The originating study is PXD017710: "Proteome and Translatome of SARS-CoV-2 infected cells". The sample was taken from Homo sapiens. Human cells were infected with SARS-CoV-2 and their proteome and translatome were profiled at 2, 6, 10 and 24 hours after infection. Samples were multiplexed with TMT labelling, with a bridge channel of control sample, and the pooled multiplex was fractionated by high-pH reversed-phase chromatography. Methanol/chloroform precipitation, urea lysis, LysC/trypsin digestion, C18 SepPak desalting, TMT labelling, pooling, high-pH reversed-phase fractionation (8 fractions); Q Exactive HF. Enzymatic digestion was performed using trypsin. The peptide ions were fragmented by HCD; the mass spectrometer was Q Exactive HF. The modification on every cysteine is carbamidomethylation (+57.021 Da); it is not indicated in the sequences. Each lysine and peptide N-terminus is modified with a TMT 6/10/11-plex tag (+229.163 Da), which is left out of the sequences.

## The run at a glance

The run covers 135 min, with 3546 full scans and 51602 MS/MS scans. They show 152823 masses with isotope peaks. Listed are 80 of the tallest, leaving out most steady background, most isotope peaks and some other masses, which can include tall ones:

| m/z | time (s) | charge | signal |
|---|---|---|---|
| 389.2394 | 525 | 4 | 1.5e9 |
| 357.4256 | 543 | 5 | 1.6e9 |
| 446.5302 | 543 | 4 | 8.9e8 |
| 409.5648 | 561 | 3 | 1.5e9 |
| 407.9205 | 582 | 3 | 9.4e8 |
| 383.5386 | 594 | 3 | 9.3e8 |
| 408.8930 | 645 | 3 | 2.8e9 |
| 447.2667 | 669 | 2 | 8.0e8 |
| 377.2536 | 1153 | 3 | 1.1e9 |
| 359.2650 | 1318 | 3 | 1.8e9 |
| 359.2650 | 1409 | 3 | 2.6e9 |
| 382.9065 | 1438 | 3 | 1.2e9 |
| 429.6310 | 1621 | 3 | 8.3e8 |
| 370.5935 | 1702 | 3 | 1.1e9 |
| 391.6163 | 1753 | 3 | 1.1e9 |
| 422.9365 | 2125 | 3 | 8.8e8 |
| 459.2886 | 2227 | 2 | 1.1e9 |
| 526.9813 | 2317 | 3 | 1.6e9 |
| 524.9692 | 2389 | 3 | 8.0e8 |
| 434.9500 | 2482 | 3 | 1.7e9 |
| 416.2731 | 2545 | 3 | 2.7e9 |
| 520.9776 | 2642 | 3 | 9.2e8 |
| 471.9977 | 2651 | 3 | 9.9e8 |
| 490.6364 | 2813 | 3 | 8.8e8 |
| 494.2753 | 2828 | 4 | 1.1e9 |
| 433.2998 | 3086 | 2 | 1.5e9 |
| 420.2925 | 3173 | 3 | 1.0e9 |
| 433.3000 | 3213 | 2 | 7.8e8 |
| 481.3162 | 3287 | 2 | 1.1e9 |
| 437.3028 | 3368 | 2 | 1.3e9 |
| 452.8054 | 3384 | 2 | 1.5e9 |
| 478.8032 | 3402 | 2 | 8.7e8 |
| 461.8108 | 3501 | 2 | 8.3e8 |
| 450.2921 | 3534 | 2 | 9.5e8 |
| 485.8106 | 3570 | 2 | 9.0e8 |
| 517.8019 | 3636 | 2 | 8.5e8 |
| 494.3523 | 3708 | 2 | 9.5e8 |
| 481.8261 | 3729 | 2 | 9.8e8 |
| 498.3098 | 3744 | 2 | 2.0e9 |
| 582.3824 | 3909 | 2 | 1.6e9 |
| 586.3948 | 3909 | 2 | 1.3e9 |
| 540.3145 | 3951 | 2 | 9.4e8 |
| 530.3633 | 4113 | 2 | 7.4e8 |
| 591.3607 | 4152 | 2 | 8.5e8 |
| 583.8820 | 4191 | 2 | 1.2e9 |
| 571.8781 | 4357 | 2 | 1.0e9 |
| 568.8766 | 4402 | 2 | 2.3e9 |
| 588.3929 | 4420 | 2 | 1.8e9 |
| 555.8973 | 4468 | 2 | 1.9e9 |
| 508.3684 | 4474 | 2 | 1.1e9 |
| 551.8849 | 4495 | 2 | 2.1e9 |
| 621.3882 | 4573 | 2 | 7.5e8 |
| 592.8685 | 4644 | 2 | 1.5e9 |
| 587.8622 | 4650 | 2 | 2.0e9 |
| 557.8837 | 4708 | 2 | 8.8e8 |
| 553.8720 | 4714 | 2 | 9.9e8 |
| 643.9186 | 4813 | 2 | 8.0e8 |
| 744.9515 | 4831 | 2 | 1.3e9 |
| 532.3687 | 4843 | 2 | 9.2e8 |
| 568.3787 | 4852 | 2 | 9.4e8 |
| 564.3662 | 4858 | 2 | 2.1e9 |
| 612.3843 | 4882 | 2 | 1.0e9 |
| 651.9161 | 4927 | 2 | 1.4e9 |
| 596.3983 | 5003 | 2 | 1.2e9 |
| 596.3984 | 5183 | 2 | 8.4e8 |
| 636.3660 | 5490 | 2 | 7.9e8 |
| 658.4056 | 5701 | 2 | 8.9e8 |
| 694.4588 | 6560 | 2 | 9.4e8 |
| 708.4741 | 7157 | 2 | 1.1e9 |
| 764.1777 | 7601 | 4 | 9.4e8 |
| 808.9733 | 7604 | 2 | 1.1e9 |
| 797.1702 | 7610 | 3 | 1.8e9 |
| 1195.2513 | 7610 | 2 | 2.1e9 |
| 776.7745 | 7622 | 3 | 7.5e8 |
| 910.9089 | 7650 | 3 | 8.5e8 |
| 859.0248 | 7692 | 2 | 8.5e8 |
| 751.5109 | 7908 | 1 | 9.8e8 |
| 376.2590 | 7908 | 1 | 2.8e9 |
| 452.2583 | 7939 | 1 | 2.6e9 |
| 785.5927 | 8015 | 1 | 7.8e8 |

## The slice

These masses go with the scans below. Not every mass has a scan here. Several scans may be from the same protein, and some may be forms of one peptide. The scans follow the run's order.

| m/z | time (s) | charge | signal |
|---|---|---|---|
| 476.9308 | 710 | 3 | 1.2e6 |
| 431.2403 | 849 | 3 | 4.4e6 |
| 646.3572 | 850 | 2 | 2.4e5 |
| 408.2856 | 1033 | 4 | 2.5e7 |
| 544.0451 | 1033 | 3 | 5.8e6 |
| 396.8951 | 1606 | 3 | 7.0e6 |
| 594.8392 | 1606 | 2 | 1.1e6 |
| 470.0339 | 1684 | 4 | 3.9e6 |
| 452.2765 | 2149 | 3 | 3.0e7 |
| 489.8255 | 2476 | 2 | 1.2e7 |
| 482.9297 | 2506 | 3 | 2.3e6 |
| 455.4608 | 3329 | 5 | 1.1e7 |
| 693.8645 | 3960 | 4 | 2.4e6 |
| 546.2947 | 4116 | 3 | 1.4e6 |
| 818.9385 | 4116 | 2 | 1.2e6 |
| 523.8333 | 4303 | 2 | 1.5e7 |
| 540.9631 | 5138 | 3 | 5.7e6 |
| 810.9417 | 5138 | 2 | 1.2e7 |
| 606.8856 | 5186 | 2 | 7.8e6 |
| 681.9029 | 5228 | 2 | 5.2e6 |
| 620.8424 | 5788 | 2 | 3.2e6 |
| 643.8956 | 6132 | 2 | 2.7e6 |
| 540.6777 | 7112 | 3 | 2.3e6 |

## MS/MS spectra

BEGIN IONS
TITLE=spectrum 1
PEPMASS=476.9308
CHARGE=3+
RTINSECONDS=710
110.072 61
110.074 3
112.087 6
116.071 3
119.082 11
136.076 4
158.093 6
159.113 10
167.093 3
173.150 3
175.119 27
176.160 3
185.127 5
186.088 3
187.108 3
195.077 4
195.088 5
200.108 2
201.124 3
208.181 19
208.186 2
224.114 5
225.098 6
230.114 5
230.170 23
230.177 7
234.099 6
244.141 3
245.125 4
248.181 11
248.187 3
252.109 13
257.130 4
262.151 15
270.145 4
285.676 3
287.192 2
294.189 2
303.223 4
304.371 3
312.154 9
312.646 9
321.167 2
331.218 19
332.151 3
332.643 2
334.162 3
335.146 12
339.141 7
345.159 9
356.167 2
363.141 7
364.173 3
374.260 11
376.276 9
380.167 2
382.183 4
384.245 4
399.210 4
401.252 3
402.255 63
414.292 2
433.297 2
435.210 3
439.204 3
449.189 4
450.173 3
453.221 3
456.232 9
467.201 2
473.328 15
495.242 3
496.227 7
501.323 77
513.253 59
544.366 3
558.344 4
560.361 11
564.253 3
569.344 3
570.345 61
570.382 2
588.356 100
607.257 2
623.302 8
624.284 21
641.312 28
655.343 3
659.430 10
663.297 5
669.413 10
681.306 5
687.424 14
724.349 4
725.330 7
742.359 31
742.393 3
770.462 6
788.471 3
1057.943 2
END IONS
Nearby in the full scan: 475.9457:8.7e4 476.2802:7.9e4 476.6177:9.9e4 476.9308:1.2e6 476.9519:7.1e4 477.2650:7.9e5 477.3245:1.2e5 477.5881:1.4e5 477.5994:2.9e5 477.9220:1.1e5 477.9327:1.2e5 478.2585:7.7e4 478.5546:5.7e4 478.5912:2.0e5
Peak identities: [(110.07, "imm H"), (112.09, "imm R-NH3"), (158.09, "y1-NH3"), (159.11, "int(VS-CO)"), (167.09, "int(GH-CO)"), (175.12, "y1"), (186.09, "int(QG)"), (187.11, "int(VS)"), (195.09, "int(GH)"), (200.11, "y3^2+"), (201.12, "int(VT)"), (225.10, "int(HS)"), (230.11, "int(TQ)"), (230.17, "intact tag"), (244.14, "y2-H2O"), (245.13, "y2-NH3"), (252.11, "int(GGH)"), (257.13, "y5^2+"), (262.15, "y2"), (303.22, "a1"), (312.15, "y6-H2O^2+"), (312.65, "y6-NH3^2+"), (331.22, "b1"), (339.14, "int(GGHS)"), (374.26, "a2"), (380.17, "int(QGGH)"), (382.18, "y3-NH3"), (384.25, "b2-H2O"), (399.21, "y3"), (402.26, "b2"), (439.20, "y4-NH3"), (456.23, "y4"), (473.33, "a3"), (495.24, "y5-H2O"), (496.23, "y5-NH3"), (501.32, "b3"), (513.25, "y5"), (560.36, "a4"), (570.35, "b4-H2O"), (588.36, "b4"), (623.30, "y6-H2O"), (624.28, "y6-NH3"), (641.31, "y6"), (659.43, "a5"), (669.41, "b5-H2O"), (687.42, "b5"), (724.35, "y7-H2O"), (725.33, "y7-NH3"), (742.36, "y7"), (770.46, "b6-H2O"), (788.47, "b6")]
Shortlist:
* TAVSVTQGGHSR (almost certain)
From: Pre-B-cell leukemia transcription factor 2 (PBX2, P40425)

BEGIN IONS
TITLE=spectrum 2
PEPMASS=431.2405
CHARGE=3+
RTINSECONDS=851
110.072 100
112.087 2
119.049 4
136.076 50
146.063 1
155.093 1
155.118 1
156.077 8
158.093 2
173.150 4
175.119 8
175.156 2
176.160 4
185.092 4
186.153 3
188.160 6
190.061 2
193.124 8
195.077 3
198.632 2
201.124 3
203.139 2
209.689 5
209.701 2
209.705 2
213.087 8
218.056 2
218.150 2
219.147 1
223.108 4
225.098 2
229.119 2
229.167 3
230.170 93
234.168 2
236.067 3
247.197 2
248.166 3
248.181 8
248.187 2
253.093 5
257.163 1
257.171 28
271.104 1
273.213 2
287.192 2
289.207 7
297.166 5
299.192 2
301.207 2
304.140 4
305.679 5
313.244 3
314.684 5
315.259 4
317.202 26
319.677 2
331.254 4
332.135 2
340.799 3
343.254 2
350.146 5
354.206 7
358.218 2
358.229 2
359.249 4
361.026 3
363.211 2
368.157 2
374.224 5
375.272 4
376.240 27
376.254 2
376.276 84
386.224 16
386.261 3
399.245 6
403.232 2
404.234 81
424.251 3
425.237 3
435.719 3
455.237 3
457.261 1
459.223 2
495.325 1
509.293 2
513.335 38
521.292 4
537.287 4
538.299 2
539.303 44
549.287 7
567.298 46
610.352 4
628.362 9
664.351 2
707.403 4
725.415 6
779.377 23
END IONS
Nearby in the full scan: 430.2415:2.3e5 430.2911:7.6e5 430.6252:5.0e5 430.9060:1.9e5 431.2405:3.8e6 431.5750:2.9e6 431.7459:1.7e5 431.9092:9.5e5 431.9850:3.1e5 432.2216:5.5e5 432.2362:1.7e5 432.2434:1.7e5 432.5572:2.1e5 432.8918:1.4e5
Peak identities: [(110.07, "imm H"), (136.08, "imm Y"), (185.09, "int(PD-CO)"), (213.09, "int(PD)"), (225.10, "int(DH-CO)"), (230.17, "intact tag"), (253.09, "int(DH)"), (257.17, "y2^2+"), (289.21, "a1"), (305.68, "y3-H2O^2+"), (314.68, "y3^2+"), (317.20, "b1"), (350.15, "int(PDH)"), (354.21, "y4-H2O^2+"), (359.25, "y1-NH3"), (363.21, "y4^2+"), (376.24, "a2"), (376.28, "y1"), (386.22, "b2-H2O"), (404.23, "b2"), (425.24, "parent-H2O^3+"), (495.33, "y2-H2O"), (513.34, "y2"), (539.30, "a3"), (549.29, "b3-H2O"), (567.30, "b3"), (610.35, "y3-H2O"), (628.36, "y3"), (664.35, "b4"), (707.40, "y4-H2O"), (725.42, "y4"), (779.38, "b5")]
Shortlist:
* SSYPDHK (almost certain)
From: Cytoplasmic 60S subunit biogenesis factor ZNF622 (ZNF622, Q969S3)

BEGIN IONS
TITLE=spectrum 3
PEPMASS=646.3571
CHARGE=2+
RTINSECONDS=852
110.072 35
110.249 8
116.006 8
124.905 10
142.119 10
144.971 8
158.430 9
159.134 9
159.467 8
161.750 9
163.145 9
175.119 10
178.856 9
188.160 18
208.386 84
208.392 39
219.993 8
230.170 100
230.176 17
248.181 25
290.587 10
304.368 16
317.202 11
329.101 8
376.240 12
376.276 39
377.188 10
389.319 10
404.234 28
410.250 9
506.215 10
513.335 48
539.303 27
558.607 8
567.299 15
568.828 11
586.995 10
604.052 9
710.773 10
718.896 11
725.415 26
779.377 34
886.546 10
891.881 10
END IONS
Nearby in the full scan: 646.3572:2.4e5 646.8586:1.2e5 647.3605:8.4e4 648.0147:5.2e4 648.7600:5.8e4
The same neutral mass as scan 2, in a different charge state and at about the same time. Shared peaks include that scan's b1, b2, b3, b5, y1, y2 and y4.
Peak identities: [(110.07, "imm H"), (230.17, "intact tag"), (317.20, "b1"), (376.24, "a2"), (376.28, "y1"), (404.23, "b2"), (513.34, "y2"), (539.30, "a3"), (567.30, "b3"), (725.42, "y4"), (779.38, "b5")]
Shortlist:
* SSYPDHK (highly likely)
From: Cytoplasmic 60S subunit biogenesis factor ZNF622 (ZNF622, Q969S3)

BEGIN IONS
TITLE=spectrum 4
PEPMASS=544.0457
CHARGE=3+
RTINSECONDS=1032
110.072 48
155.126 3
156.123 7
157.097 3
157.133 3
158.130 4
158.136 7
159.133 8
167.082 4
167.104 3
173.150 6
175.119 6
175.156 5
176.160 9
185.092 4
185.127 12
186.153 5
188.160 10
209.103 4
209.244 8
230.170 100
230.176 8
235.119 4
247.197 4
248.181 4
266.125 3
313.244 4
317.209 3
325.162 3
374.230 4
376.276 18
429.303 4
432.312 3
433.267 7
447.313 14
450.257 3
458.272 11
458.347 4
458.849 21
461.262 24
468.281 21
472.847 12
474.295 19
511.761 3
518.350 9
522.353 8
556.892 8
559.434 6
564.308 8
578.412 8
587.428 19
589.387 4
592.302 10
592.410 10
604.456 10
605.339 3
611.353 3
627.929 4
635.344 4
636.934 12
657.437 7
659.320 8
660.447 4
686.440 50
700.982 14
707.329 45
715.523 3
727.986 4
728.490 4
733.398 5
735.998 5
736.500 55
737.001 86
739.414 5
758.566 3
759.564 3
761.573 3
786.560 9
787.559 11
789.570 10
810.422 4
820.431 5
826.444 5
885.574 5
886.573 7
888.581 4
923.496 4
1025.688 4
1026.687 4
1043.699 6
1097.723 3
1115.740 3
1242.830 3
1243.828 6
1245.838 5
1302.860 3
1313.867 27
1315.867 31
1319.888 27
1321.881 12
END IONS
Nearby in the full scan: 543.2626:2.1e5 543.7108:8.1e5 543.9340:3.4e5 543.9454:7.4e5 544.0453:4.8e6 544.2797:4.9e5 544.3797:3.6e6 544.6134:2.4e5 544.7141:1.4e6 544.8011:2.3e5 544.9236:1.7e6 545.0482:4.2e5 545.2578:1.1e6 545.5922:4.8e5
Peak identities: [(230.17, "intact tag"), (376.28, "y1"), (429.30, "y2-H2O"), (447.31, "y2"), (472.85, "b2^2+"), (518.35, "y3"), (522.35, "y6^2+"), (556.89, "b4^2+"), (559.43, "a1"), (587.43, "b1"), (589.39, "y4"), (592.41, "b5^2+"), (627.93, "b6^2+"), (686.44, "y5"), (1043.70, "y6")]
Shortlist:
* KKPAAAK (almost certain)
From: ADP-ribosylation factor GTPase-activating protein 2 (ARFGAP2, Q8N6H7)

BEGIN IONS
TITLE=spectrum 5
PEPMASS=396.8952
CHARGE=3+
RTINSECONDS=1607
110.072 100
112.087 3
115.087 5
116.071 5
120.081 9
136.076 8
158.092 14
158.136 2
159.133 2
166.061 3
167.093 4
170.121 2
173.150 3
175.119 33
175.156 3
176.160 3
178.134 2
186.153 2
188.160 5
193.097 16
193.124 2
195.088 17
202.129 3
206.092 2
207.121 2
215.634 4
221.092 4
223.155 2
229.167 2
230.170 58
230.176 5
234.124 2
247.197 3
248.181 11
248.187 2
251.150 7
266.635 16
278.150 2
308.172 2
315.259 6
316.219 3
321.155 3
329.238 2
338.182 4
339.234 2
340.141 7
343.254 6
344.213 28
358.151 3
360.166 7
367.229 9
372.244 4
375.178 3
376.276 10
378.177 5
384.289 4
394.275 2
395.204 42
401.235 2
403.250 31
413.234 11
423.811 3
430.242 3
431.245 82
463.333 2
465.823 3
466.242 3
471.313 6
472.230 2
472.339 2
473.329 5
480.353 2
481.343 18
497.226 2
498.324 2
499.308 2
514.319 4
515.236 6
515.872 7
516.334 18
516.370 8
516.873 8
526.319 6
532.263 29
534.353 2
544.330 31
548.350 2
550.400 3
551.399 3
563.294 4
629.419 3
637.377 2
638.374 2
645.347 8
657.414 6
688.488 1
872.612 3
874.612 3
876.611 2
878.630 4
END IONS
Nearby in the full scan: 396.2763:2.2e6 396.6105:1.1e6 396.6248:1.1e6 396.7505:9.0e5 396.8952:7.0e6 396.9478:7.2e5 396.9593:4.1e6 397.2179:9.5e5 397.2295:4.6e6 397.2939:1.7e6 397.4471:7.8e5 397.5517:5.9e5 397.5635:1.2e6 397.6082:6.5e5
Peak identities: [(110.07, "imm H"), (112.09, "imm R-NH3"), (136.08, "imm Y"), (158.09, "y1-NH3"), (167.09, "int(HG-CO)"), (175.12, "y1"), (193.10, "int(GY-CO)"), (195.09, "int(HG)"), (221.09, "int(GY)"), (223.16, "int(LH-CO)"), (230.17, "intact tag"), (251.15, "int(LH)"), (266.64, "y4^2+"), (308.17, "int(LHG)"), (316.22, "a1"), (321.16, "y2-NH3"), (338.18, "y2"), (344.21, "b1"), (358.15, "int(HGY)"), (378.18, "y3-NH3"), (395.20, "y3"), (403.25, "a2"), (413.23, "b2-H2O"), (431.25, "b2"), (515.24, "y4-NH3"), (516.33, "a3"), (526.32, "b3-H2O"), (532.26, "y4"), (544.33, "b3"), (629.42, "a4"), (645.35, "y5"), (657.41, "b4")]
Shortlist:
* NSLLHGYR (almost certain)
From: TBC1 domain family member 17 (TBC1D17, Q9HA65)

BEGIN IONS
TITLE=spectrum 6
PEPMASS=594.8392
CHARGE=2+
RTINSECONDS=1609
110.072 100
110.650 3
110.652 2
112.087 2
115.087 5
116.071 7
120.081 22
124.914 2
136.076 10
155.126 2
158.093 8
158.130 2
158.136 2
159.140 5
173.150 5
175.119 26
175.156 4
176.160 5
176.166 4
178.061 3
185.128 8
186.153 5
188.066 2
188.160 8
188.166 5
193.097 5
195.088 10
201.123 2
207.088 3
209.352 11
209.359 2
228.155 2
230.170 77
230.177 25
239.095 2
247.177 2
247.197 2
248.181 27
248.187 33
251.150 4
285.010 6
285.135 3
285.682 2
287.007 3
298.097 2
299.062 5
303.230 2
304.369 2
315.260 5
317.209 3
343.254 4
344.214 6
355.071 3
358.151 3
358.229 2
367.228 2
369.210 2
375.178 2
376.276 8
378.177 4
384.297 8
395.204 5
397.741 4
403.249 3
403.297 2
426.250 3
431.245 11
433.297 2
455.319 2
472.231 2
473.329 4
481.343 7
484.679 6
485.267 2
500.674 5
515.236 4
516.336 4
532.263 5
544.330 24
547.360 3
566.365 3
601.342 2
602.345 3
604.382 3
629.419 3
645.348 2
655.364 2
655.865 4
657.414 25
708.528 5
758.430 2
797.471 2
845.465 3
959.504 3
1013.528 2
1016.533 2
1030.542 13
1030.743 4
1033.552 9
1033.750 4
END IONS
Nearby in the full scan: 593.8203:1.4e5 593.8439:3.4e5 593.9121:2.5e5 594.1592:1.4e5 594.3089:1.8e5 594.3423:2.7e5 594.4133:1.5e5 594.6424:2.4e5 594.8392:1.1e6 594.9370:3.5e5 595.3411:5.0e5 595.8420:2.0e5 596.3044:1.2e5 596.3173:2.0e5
Same neutral mass as scan 5, in a different charge state and at about the same time. The peaks in common include that scan's b1, b2, b3, b4, y1, y3, y4 and y5.
Peak identities: [(110.07, "imm H"), (112.09, "imm R-NH3"), (136.08, "imm Y"), (158.09, "y1-NH3"), (175.12, "y1"), (230.17, "intact tag"), (344.21, "b1"), (358.15, "int(HGY)"), (378.18, "y3-NH3"), (395.20, "y3"), (397.74, "b5^2+"), (403.25, "a2"), (426.25, "b6^2+"), (431.25, "b2"), (515.24, "y4-NH3"), (516.34, "a3"), (532.26, "y4"), (544.33, "b3"), (629.42, "a4"), (645.35, "y5"), (657.41, "b4"), (758.43, "y6"), (845.47, "y7")]
Shortlist:
* NSLLHGYR (almost certain)
From: TBC1 domain family member 17 (TBC1D17, Q9HA65)

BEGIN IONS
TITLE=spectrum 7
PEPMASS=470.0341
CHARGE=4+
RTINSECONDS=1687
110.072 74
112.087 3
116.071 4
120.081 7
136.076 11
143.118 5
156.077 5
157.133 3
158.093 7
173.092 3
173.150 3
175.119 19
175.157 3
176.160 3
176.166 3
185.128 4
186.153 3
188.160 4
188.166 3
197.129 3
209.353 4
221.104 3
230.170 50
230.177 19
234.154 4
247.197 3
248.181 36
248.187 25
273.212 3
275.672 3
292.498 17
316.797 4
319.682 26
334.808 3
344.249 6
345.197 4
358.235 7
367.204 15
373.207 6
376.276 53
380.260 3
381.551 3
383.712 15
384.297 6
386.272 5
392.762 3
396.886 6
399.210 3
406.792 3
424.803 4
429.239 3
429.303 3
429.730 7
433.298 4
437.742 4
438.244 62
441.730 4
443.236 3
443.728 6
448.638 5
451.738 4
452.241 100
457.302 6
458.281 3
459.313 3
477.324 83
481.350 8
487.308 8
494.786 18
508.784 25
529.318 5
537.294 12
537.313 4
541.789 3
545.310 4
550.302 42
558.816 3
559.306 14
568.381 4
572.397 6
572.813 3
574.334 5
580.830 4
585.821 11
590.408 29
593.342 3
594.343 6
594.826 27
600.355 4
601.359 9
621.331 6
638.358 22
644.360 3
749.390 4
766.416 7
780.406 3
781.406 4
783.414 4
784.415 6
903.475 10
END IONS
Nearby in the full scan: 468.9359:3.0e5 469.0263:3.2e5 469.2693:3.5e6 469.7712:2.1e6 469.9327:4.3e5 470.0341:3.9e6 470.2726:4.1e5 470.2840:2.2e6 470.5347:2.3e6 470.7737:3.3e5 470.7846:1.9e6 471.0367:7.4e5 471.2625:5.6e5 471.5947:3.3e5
Peak identities: [(110.07, "imm H"), (112.09, "imm R-NH3"), (173.09, "int(TA)"), (230.17, "intact tag"), (319.68, "b3^2+"), (373.21, "b7^3+"), (376.28, "y1"), (383.71, "b4^2+"), (386.27, "b1"), (396.89, "b8^3+"), (443.24, "b5-H2O^2+"), (443.73, "b5-NH3^2+"), (452.24, "b5^2+"), (459.31, "y2-H2O"), (477.32, "y2"), (508.78, "b6^2+"), (550.30, "b7-H2O^2+"), (559.31, "b7^2+"), (572.40, "y3-H2O"), (585.82, "b8-H2O^2+"), (590.41, "y3"), (594.83, "b8^2+"), (621.33, "b3-NH3"), (638.36, "b3"), (644.36, "b9^2+"), (749.39, "b4-NH3"), (766.42, "b4"), (903.48, "b5")]
Shortlist:
* RHDQHITAVLTK (almost certain)
From: RNA polymerase II-associated protein 1 (RPAP1, Q9BWH6)

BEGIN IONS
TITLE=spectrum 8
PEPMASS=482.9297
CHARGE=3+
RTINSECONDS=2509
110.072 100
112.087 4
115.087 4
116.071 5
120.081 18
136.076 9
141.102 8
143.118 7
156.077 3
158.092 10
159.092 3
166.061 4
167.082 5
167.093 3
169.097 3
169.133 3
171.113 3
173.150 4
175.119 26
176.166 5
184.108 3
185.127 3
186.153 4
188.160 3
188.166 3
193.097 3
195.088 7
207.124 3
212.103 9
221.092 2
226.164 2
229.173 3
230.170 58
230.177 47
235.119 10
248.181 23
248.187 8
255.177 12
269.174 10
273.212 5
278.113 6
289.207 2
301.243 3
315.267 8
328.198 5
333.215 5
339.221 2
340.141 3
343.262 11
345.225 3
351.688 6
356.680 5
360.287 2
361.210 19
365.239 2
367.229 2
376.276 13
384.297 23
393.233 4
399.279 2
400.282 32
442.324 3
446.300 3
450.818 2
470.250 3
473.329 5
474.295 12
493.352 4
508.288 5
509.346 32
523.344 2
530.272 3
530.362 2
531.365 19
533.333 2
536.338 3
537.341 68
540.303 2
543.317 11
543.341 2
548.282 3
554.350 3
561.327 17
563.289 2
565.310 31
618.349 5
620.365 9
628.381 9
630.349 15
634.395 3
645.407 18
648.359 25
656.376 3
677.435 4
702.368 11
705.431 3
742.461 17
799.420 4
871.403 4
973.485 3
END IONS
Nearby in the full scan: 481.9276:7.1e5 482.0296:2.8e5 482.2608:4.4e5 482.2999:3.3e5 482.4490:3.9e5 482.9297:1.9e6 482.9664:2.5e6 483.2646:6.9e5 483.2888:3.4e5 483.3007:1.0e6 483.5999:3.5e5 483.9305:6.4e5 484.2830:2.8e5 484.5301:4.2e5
Peak identities: [(110.07, "imm H"), (112.09, "imm R-NH3"), (136.08, "imm Y"), (158.09, "y1-NH3"), (175.12, "y1"), (230.17, "intact tag"), (278.11, "int(GYG)"), (328.20, "y3-NH3"), (333.22, "a1"), (345.23, "y3"), (351.69, "y6^2+"), (361.21, "b1"), (446.30, "a2"), (470.25, "b7^2+"), (474.30, "b2"), (508.29, "y4"), (533.33, "a3"), (543.32, "b3-H2O"), (548.28, "y5-NH3"), (561.33, "b3"), (565.31, "y5"), (620.37, "a4"), (630.35, "b4-H2O"), (648.36, "b4"), (702.37, "y6"), (799.42, "y7"), (973.49, "y9")]
Shortlist:
* MISSPHGYGIR (almost certain)
From: DDB1- and CUL4-associated factor 10 (DCAF10, Q5QP82)

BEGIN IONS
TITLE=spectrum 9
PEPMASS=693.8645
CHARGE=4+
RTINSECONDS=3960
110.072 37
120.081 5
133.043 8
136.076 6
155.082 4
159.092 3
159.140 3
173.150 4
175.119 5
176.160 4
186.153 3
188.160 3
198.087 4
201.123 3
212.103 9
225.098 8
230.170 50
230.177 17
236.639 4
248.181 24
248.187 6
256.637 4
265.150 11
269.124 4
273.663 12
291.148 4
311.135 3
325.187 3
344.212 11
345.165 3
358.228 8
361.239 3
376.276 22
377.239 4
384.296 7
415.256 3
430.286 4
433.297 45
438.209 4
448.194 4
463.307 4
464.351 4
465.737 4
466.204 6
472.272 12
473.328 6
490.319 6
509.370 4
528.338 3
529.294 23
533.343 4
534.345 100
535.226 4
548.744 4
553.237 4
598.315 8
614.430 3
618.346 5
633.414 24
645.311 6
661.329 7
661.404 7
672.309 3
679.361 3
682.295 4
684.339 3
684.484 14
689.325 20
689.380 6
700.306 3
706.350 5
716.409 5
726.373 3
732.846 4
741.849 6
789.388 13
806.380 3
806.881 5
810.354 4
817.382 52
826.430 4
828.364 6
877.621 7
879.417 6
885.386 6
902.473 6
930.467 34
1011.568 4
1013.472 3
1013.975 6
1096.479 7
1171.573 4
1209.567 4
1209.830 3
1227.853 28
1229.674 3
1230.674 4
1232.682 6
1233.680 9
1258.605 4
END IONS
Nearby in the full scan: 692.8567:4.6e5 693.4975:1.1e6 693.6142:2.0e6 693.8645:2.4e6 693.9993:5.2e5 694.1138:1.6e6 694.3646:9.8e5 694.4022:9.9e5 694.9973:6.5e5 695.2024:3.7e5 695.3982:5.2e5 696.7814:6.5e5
Peak identities: [(110.07, "imm H"), (120.08, "imm F"), (133.04, "imm C(cam)"), (155.08, "int(PG)"), (201.12, "int(VT)"), (212.10, "int(PN)"), (225.10, "int(SH)"), (230.17, "intact tag"), (269.12, "int(GPN)"), (325.19, "int(PNL)"), (344.21, "b1"), (376.28, "y1"), (433.30, "y2"), (466.20, "int(PGSSH)"), (472.27, "b2"), (529.29, "b3"), (534.35, "y3"), (553.24, "int(PGSSHS)"), (633.41, "y4"), (661.33, "a4"), (689.33, "b4"), (732.85, "b12-H2O^2+"), (741.85, "b12^2+"), (789.39, "a5"), (806.38, "b13-H2O^2+"), (806.88, "b13-H2O^2+ isotope"), (817.38, "b5"), (879.42, "b14^2+"), (902.47, "a6"), (930.47, "b6"), (1013.47, "b17^2+"), (1013.98, "b17^2+ isotope"), (1171.57, "b9"), (1258.61, "b10")]
Shortlist:
* NQGCQLPGSSHSFQGPNLVTGK with an M+1 precursor (almost certain)
From: RNA polymerase II-associated protein 1 (RPAP1, Q9BWH6)

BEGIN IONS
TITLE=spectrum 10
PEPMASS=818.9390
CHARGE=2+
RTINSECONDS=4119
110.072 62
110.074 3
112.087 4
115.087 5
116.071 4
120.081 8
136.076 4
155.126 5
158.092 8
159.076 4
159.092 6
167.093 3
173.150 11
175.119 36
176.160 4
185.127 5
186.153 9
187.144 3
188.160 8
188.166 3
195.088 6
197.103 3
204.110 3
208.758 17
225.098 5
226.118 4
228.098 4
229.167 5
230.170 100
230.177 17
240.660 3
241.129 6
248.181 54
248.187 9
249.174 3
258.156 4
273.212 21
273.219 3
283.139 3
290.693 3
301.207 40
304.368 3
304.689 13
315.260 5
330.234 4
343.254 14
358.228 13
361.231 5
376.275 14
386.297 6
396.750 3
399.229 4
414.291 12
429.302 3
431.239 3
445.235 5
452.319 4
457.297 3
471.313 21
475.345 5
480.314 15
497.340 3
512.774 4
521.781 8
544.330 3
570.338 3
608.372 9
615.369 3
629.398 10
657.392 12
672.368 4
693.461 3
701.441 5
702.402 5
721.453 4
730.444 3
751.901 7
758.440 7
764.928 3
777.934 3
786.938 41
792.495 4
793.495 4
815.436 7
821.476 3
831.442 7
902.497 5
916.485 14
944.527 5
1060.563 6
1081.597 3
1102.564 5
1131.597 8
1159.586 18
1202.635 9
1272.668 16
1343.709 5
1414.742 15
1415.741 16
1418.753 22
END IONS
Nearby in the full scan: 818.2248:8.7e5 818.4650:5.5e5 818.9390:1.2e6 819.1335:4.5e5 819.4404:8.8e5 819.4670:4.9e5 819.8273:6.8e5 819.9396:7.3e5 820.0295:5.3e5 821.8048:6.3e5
Peak identities: [(112.09, "imm R-NH3"), (158.09, "y1-NH3"), (159.09, "imm W"), (175.12, "y1"), (230.17, "intact tag"), (258.16, "y2-CH4SO"), (273.21, "a1"), (301.21, "b1"), (386.30, "a2"), (414.29, "b2"), (471.31, "b3"), (570.34, "y6-CH4SO"), (629.40, "a4"), (657.39, "b4"), (730.44, "a5"), (758.44, "b5"), (786.94, "parent-CH4SO^2+"), (815.44, "y9-CH4SO"), (902.50, "b7"), (916.49, "y10-CH4SO"), (1060.56, "b9"), (1102.56, "y11-CH4SO"), (1131.60, "b10"), (1159.59, "y12-CH4SO"), (1202.64, "b11"), (1272.67, "y13-CH4SO")]
Shortlist:
* ALGWTGSTGAALM[Oxidation]R (almost certain)
From: Cytoplasmic 60S subunit biogenesis factor ZNF622 (ZNF622, Q969S3)

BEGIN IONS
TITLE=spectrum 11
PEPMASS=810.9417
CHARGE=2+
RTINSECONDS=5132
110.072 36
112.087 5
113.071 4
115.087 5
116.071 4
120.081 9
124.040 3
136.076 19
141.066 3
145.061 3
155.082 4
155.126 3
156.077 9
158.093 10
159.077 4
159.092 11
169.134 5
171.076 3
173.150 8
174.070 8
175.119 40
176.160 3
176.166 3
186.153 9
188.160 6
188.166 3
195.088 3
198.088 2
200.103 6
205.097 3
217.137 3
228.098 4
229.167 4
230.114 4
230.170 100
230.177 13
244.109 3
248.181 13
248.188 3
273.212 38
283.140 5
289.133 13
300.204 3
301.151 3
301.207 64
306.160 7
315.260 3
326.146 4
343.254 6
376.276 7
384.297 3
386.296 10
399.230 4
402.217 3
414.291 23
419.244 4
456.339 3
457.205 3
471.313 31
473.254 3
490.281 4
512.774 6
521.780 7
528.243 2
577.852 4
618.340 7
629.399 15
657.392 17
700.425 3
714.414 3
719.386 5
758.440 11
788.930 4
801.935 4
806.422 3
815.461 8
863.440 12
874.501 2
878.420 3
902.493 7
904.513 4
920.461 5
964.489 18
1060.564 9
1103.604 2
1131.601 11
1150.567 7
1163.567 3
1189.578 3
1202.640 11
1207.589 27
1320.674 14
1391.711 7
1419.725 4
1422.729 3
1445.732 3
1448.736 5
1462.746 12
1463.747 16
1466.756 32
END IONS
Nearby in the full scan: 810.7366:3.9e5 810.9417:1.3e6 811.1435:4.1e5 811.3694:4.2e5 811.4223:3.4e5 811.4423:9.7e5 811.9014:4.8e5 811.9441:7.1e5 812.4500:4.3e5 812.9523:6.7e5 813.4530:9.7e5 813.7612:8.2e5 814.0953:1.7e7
Compared with scan 10, the neutral mass is about 15.99 Da lighter. Recurring here: that scan's b3, b4, b5, b7, b9, b10, b11 and y1.
Peak identities: [(112.09, "imm R-NH3"), (141.07, "int(TG-H2O)"), (145.06, "int(GS)"), (158.09, "y1-NH3"), (159.08, "int(TG)"), (159.09, "imm W"), (175.12, "y1"), (200.10, "int(GAA)"), (230.11, "int(TGA)"), (230.17, "intact tag"), (244.11, "int(GW)"), (273.21, "a1"), (289.13, "y2-NH3"), (301.15, "int(TGAA)"), (301.21, "b1"), (306.16, "y2"), (386.30, "a2"), (402.22, "y3-NH3"), (414.29, "b2"), (419.24, "y3"), (471.31, "b3"), (473.25, "y4-NH3"), (490.28, "y4"), (618.34, "y6"), (629.40, "a4"), (657.39, "b4"), (719.39, "y7"), (758.44, "b5"), (801.94, "parent-H2O^2+"), (806.42, "y8"), (815.46, "b6"), (863.44, "y9"), (874.50, "a7"), (902.49, "b7"), (964.49, "y10"), (1060.56, "b9"), (1103.60, "a10"), (1131.60, "b10"), (1150.57, "y11"), (1189.58, "y12-H2O"), (1202.64, "b11"), (1207.59, "y12"), (1320.67, "y13")]
Shortlist:
* ALGWTGSTGAALMR (almost certain)
From: Cytoplasmic 60S subunit biogenesis factor ZNF622 (ZNF622, Q969S3)

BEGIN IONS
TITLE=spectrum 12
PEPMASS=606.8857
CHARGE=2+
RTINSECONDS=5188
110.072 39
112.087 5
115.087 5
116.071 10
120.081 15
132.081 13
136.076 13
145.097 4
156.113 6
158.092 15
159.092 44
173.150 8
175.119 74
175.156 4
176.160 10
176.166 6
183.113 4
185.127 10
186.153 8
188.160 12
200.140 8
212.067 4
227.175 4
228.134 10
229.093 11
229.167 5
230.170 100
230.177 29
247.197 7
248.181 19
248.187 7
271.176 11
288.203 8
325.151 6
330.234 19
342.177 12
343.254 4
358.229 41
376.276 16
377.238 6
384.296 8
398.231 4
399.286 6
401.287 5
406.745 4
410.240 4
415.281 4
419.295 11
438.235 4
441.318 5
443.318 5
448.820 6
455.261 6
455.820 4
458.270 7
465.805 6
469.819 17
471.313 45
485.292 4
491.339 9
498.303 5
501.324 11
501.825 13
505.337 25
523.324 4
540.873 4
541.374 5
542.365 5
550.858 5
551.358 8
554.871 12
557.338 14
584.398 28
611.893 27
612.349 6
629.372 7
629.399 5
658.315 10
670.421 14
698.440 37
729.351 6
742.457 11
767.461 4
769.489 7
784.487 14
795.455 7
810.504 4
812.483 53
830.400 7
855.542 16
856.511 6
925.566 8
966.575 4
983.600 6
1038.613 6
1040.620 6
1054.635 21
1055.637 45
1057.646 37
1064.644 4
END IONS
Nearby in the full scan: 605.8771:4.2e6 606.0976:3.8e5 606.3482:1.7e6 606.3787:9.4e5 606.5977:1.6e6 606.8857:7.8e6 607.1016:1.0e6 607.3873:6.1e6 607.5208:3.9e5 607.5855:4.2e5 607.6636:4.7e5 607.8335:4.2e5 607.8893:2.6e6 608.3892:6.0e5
Peak identities: [(112.09, "imm R-NH3"), (158.09, "y1-NH3"), (175.12, "y1"), (230.17, "intact tag"), (271.18, "y2-NH3"), (288.20, "y2"), (330.23, "a1"), (342.18, "int(LNN)"), (358.23, "b1"), (401.29, "y3"), (443.32, "a2"), (455.26, "int(LLNN)"), (471.31, "b2"), (498.30, "y4-NH3"), (584.40, "b3"), (612.35, "y5-NH3"), (629.37, "y5"), (698.44, "b4"), (742.46, "y6"), (784.49, "a5"), (795.46, "b5-NH3"), (812.48, "b5"), (855.54, "y7"), (925.57, "b6")]
Shortlist:
* QLLNNILR (almost certain)
From: ATP-binding cassette sub-family C member 2 (ABCC2, Q92887)

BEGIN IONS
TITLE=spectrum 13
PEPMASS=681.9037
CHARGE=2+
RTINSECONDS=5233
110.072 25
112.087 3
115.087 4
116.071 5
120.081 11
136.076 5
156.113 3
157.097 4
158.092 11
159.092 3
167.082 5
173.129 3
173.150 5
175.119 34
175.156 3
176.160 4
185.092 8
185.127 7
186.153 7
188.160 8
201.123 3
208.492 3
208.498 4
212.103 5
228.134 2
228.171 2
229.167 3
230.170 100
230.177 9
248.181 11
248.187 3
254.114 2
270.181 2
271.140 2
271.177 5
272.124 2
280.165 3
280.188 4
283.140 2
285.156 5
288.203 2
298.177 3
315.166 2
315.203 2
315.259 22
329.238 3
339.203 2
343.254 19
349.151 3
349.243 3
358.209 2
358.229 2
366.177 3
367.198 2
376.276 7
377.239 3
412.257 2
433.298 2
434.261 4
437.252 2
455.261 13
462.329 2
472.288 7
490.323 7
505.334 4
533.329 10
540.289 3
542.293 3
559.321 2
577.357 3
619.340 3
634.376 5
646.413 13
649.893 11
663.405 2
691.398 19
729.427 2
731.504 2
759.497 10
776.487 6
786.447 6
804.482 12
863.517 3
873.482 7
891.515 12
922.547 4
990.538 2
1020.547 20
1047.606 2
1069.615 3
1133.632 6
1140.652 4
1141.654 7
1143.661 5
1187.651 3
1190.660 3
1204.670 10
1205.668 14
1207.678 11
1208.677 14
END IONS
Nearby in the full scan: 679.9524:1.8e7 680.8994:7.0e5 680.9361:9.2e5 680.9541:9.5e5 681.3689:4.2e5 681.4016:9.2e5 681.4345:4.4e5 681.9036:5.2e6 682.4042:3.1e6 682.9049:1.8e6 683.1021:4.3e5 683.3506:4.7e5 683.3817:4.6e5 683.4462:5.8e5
Peak identities: [(112.09, "imm R-NH3"), (120.08, "imm F"), (158.09, "y1-NH3"), (175.12, "y1"), (228.13, "int(GGL)"), (230.17, "intact tag"), (254.11, "int(SPS-H2O)"), (271.18, "y2-NH3"), (272.12, "int(SPS)"), (280.17, "y5^2+"), (288.20, "y2"), (298.18, "int(LSP)"), (315.17, "int(SGGL)"), (315.26, "a1"), (343.25, "b1"), (349.15, "int(FSGG)"), (358.21, "y3-NH3"), (455.26, "y4-NH3"), (462.33, "a2"), (472.29, "y4"), (490.32, "b2"), (542.29, "y5-NH3"), (559.32, "y5"), (577.36, "b3"), (634.38, "b4"), (663.41, "a5"), (691.40, "b5"), (729.43, "y7"), (776.49, "a6"), (786.45, "y8"), (804.48, "b6"), (863.52, "a7"), (873.48, "y9"), (891.52, "b7"), (1020.55, "y10")]
Shortlist:
* IFSGGLSPSLR (almost certain)
From: TBC1 domain family member 17 (TBC1D17, Q9HA65)

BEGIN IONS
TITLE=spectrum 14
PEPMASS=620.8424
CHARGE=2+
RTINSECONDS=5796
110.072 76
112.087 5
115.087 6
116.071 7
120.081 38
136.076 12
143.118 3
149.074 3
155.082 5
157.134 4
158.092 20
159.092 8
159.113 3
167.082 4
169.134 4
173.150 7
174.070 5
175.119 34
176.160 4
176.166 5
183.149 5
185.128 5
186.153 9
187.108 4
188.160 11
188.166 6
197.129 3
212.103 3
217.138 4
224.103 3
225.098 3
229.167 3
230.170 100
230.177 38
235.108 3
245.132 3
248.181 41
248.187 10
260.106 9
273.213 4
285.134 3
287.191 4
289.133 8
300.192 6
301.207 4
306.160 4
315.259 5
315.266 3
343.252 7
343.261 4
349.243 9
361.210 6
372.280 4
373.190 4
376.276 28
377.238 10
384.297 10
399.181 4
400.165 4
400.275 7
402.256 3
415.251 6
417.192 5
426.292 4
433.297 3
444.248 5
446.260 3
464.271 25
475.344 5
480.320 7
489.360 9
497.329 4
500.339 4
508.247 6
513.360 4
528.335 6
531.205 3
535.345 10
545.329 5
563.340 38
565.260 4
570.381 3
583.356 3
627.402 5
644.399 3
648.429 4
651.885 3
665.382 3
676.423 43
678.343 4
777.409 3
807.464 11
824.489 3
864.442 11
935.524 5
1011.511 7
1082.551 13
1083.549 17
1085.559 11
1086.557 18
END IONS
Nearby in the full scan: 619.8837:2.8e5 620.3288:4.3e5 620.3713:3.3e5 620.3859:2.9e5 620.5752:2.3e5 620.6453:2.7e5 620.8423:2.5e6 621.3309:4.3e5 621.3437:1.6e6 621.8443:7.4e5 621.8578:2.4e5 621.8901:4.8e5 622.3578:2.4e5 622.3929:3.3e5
Peak identities: [(112.09, "imm R-NH3"), (120.08, "imm F"), (158.09, "y1-NH3"), (175.12, "y1"), (230.17, "intact tag"), (289.13, "y2-NH3"), (300.19, "int(SVL)"), (306.16, "y2"), (349.24, "a1"), (373.19, "int(LMQ)"), (377.24, "b1"), (417.19, "y3-NH3"), (446.26, "b2-H2O"), (464.27, "b2"), (535.35, "a3"), (545.33, "b3-H2O"), (563.34, "b3"), (565.26, "y4"), (648.43, "a4"), (676.42, "b4"), (678.34, "y5"), (777.41, "y6"), (807.46, "b5"), (864.44, "y7"), (935.52, "b6")]
Shortlist:
* FSVLMQMR (almost certain)
From: Tudor-interacting repair regulator protein (NUDT16L1, Q9BRJ7)

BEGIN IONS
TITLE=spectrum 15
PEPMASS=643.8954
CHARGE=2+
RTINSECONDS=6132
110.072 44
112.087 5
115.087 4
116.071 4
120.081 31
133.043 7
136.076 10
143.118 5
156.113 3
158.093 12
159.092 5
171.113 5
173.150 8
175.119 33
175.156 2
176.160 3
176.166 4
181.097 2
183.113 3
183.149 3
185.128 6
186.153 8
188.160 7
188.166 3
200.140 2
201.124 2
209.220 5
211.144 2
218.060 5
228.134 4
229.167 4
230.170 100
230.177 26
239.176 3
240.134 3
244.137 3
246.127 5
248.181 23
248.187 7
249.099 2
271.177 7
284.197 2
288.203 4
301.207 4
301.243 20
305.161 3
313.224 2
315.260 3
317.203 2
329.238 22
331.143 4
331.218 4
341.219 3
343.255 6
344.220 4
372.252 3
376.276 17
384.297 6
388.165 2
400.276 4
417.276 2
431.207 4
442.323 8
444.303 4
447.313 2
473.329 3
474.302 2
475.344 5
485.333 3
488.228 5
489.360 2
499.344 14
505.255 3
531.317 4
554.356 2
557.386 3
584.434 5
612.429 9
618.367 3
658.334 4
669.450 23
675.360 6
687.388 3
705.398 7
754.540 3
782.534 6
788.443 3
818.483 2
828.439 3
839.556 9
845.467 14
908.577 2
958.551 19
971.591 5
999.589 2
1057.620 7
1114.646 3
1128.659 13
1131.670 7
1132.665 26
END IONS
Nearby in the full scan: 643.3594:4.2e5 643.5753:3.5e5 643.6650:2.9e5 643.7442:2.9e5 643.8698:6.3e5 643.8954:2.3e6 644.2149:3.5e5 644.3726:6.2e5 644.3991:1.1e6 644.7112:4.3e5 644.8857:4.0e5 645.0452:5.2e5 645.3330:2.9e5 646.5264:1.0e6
Peak identities: [(112.09, "imm R-NH3"), (133.04, "imm C(cam)"), (158.09, "y1-NH3"), (175.12, "y1"), (228.13, "int(GLG)"), (230.17, "intact tag"), (271.18, "y2-NH3"), (284.20, "int(LGL)"), (288.20, "y2"), (301.24, "a1"), (329.24, "b1"), (331.14, "int(LGC)"), (341.22, "int(LGLG)"), (388.17, "int(GLGC)"), (431.21, "y3-NH3"), (442.32, "b2"), (488.23, "y4-NH3"), (499.34, "b3"), (505.26, "y4"), (584.43, "a4"), (612.43, "b4"), (658.33, "y6-NH3"), (669.45, "b5"), (675.36, "y6"), (754.54, "a6"), (782.53, "b6"), (788.44, "y7"), (828.44, "y8-NH3"), (839.56, "b7"), (845.47, "y8"), (958.55, "y9"), (971.59, "a8"), (999.59, "b8")]
Shortlist:
* VLGLGLGCLR (almost certain)
From: Tudor-interacting repair regulator protein (NUDT16L1, Q9BRJ7)

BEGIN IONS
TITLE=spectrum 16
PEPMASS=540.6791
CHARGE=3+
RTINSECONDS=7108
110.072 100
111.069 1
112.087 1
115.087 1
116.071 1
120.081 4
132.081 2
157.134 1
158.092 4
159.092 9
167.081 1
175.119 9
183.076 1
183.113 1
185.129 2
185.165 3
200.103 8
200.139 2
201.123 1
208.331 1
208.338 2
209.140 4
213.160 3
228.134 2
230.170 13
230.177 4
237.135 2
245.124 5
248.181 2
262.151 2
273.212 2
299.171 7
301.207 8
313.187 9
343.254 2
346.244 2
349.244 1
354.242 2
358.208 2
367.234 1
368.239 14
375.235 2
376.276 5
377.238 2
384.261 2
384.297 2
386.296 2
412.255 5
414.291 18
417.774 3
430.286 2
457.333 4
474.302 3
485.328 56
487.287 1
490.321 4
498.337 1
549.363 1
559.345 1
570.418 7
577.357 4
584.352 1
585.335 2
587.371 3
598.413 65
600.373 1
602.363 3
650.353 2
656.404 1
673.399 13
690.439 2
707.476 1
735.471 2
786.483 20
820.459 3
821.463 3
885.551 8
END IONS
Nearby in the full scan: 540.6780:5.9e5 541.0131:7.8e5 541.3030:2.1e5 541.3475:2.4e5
Peak identities: [(110.07, "imm H"), (112.09, "imm R-NH3"), (157.13, "int(LA-CO)"), (158.09, "y1-NH3"), (175.12, "y1"), (183.11, "int(IS-H2O)"), (185.13, "int(LA)"), (185.17, "int(VL-CO)"), (200.10, "int(AQ)"), (200.14, "int(QV-CO)"), (201.12, "int(IS)"), (209.14, "int(HV-CO)"), (213.16, "int(VL)"), (228.13, "int(QV)"), (230.17, "intact tag"), (237.14, "int(HV)"), (245.12, "y2-NH3"), (262.15, "y2"), (273.21, "a1"), (299.17, "int(AQV)"), (301.21, "b1"), (313.19, "int(LAQ)"), (358.21, "y3-NH3"), (368.24, "b5^2+"), (375.24, "y3"), (386.30, "a2"), (412.26, "int(VLAQ)"), (414.29, "b2"), (417.77, "b6^2+"), (457.33, "a3"), (474.30, "y4"), (485.33, "b3"), (559.35, "y10-H2O^2+"), (570.42, "a4"), (584.35, "y5-H2O"), (585.34, "y5-NH3"), (598.41, "b4"), (602.36, "y5"), (673.40, "y6"), (707.48, "a5"), (735.47, "b5"), (786.48, "y7"), (885.55, "y8")]
Shortlist:
* ALALHVLAQVISR (almost certain)
From: RNA polymerase II-associated protein 1 (RPAP1, Q9BWH6)

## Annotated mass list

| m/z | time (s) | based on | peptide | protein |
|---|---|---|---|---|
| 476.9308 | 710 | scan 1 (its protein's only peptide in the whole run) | TAVSVTQGGHSR | PBX2 (rests on one peptide) |
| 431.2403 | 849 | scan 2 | SSYPDHK | ZNF622 |
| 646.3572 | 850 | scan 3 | SSYPDHK | ZNF622 |
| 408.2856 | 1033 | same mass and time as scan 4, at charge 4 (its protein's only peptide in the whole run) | KKPAAAK | ARFGAP2 (rests on one peptide) |
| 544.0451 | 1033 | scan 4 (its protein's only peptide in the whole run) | KKPAAAK | ARFGAP2 (rests on one peptide) |
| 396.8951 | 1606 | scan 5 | NSLLHGYR | TBC1D17 |
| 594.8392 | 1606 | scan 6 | NSLLHGYR | TBC1D17 |
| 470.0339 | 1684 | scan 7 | RHDQHITAVLTK | RPAP1 |
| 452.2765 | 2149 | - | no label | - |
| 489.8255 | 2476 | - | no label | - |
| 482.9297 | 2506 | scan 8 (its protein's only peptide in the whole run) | MISSPHGYGIR | DCAF10 (rests on one peptide) |
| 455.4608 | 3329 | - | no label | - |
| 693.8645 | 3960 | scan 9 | NQGCQLPGSSHSFQGPNLVTGK with an M+1 precursor | RPAP1 |
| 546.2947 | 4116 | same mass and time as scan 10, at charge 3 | ALGWTGSTGAALM[Oxidation]R | ZNF622 |
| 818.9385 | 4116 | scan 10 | ALGWTGSTGAALM[Oxidation]R | ZNF622 |
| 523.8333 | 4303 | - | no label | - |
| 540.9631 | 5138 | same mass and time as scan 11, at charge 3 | ALGWTGSTGAALMR | ZNF622 |
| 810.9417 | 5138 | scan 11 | ALGWTGSTGAALMR | ZNF622 |
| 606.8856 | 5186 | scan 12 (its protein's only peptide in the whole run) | QLLNNILR | ABCC2 (rests on one peptide) |
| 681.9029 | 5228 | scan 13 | IFSGGLSPSLR | TBC1D17 |
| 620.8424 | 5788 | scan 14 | FSVLMQMR | NUDT16L1 |
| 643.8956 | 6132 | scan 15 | VLGLGLGCLR | NUDT16L1 |
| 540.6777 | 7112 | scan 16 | ALALHVLAQVISR | RPAP1 |

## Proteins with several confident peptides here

- Scans 2, 3, 10 and 11: 2 peptides of Cytoplasmic 60S subunit biogenesis factor ZNF622 (ZNF622, Q969S3). These scans cover residues 351-357 and 428-441 of its 477 residues.
- Scans 5, 6 and 13: 2 peptides of TBC1 domain family member 17 (TBC1D17, Q9HA65). These scans cover residues 306-316 and 365-372 of its 648 residues.
- Scans 7, 9 and 16: 3 peptides of RNA polymerase II-associated protein 1 (RPAP1, Q9BWH6). These scans cover residues 97-108, 192-213 and 408-420 of its 1393 residues.
- Scans 14 and 15: 2 peptides of Tudor-interacting repair regulator protein (NUDT16L1, Q9BRJ7). These scans cover residues 48-55 and 81-90 of its 211 residues.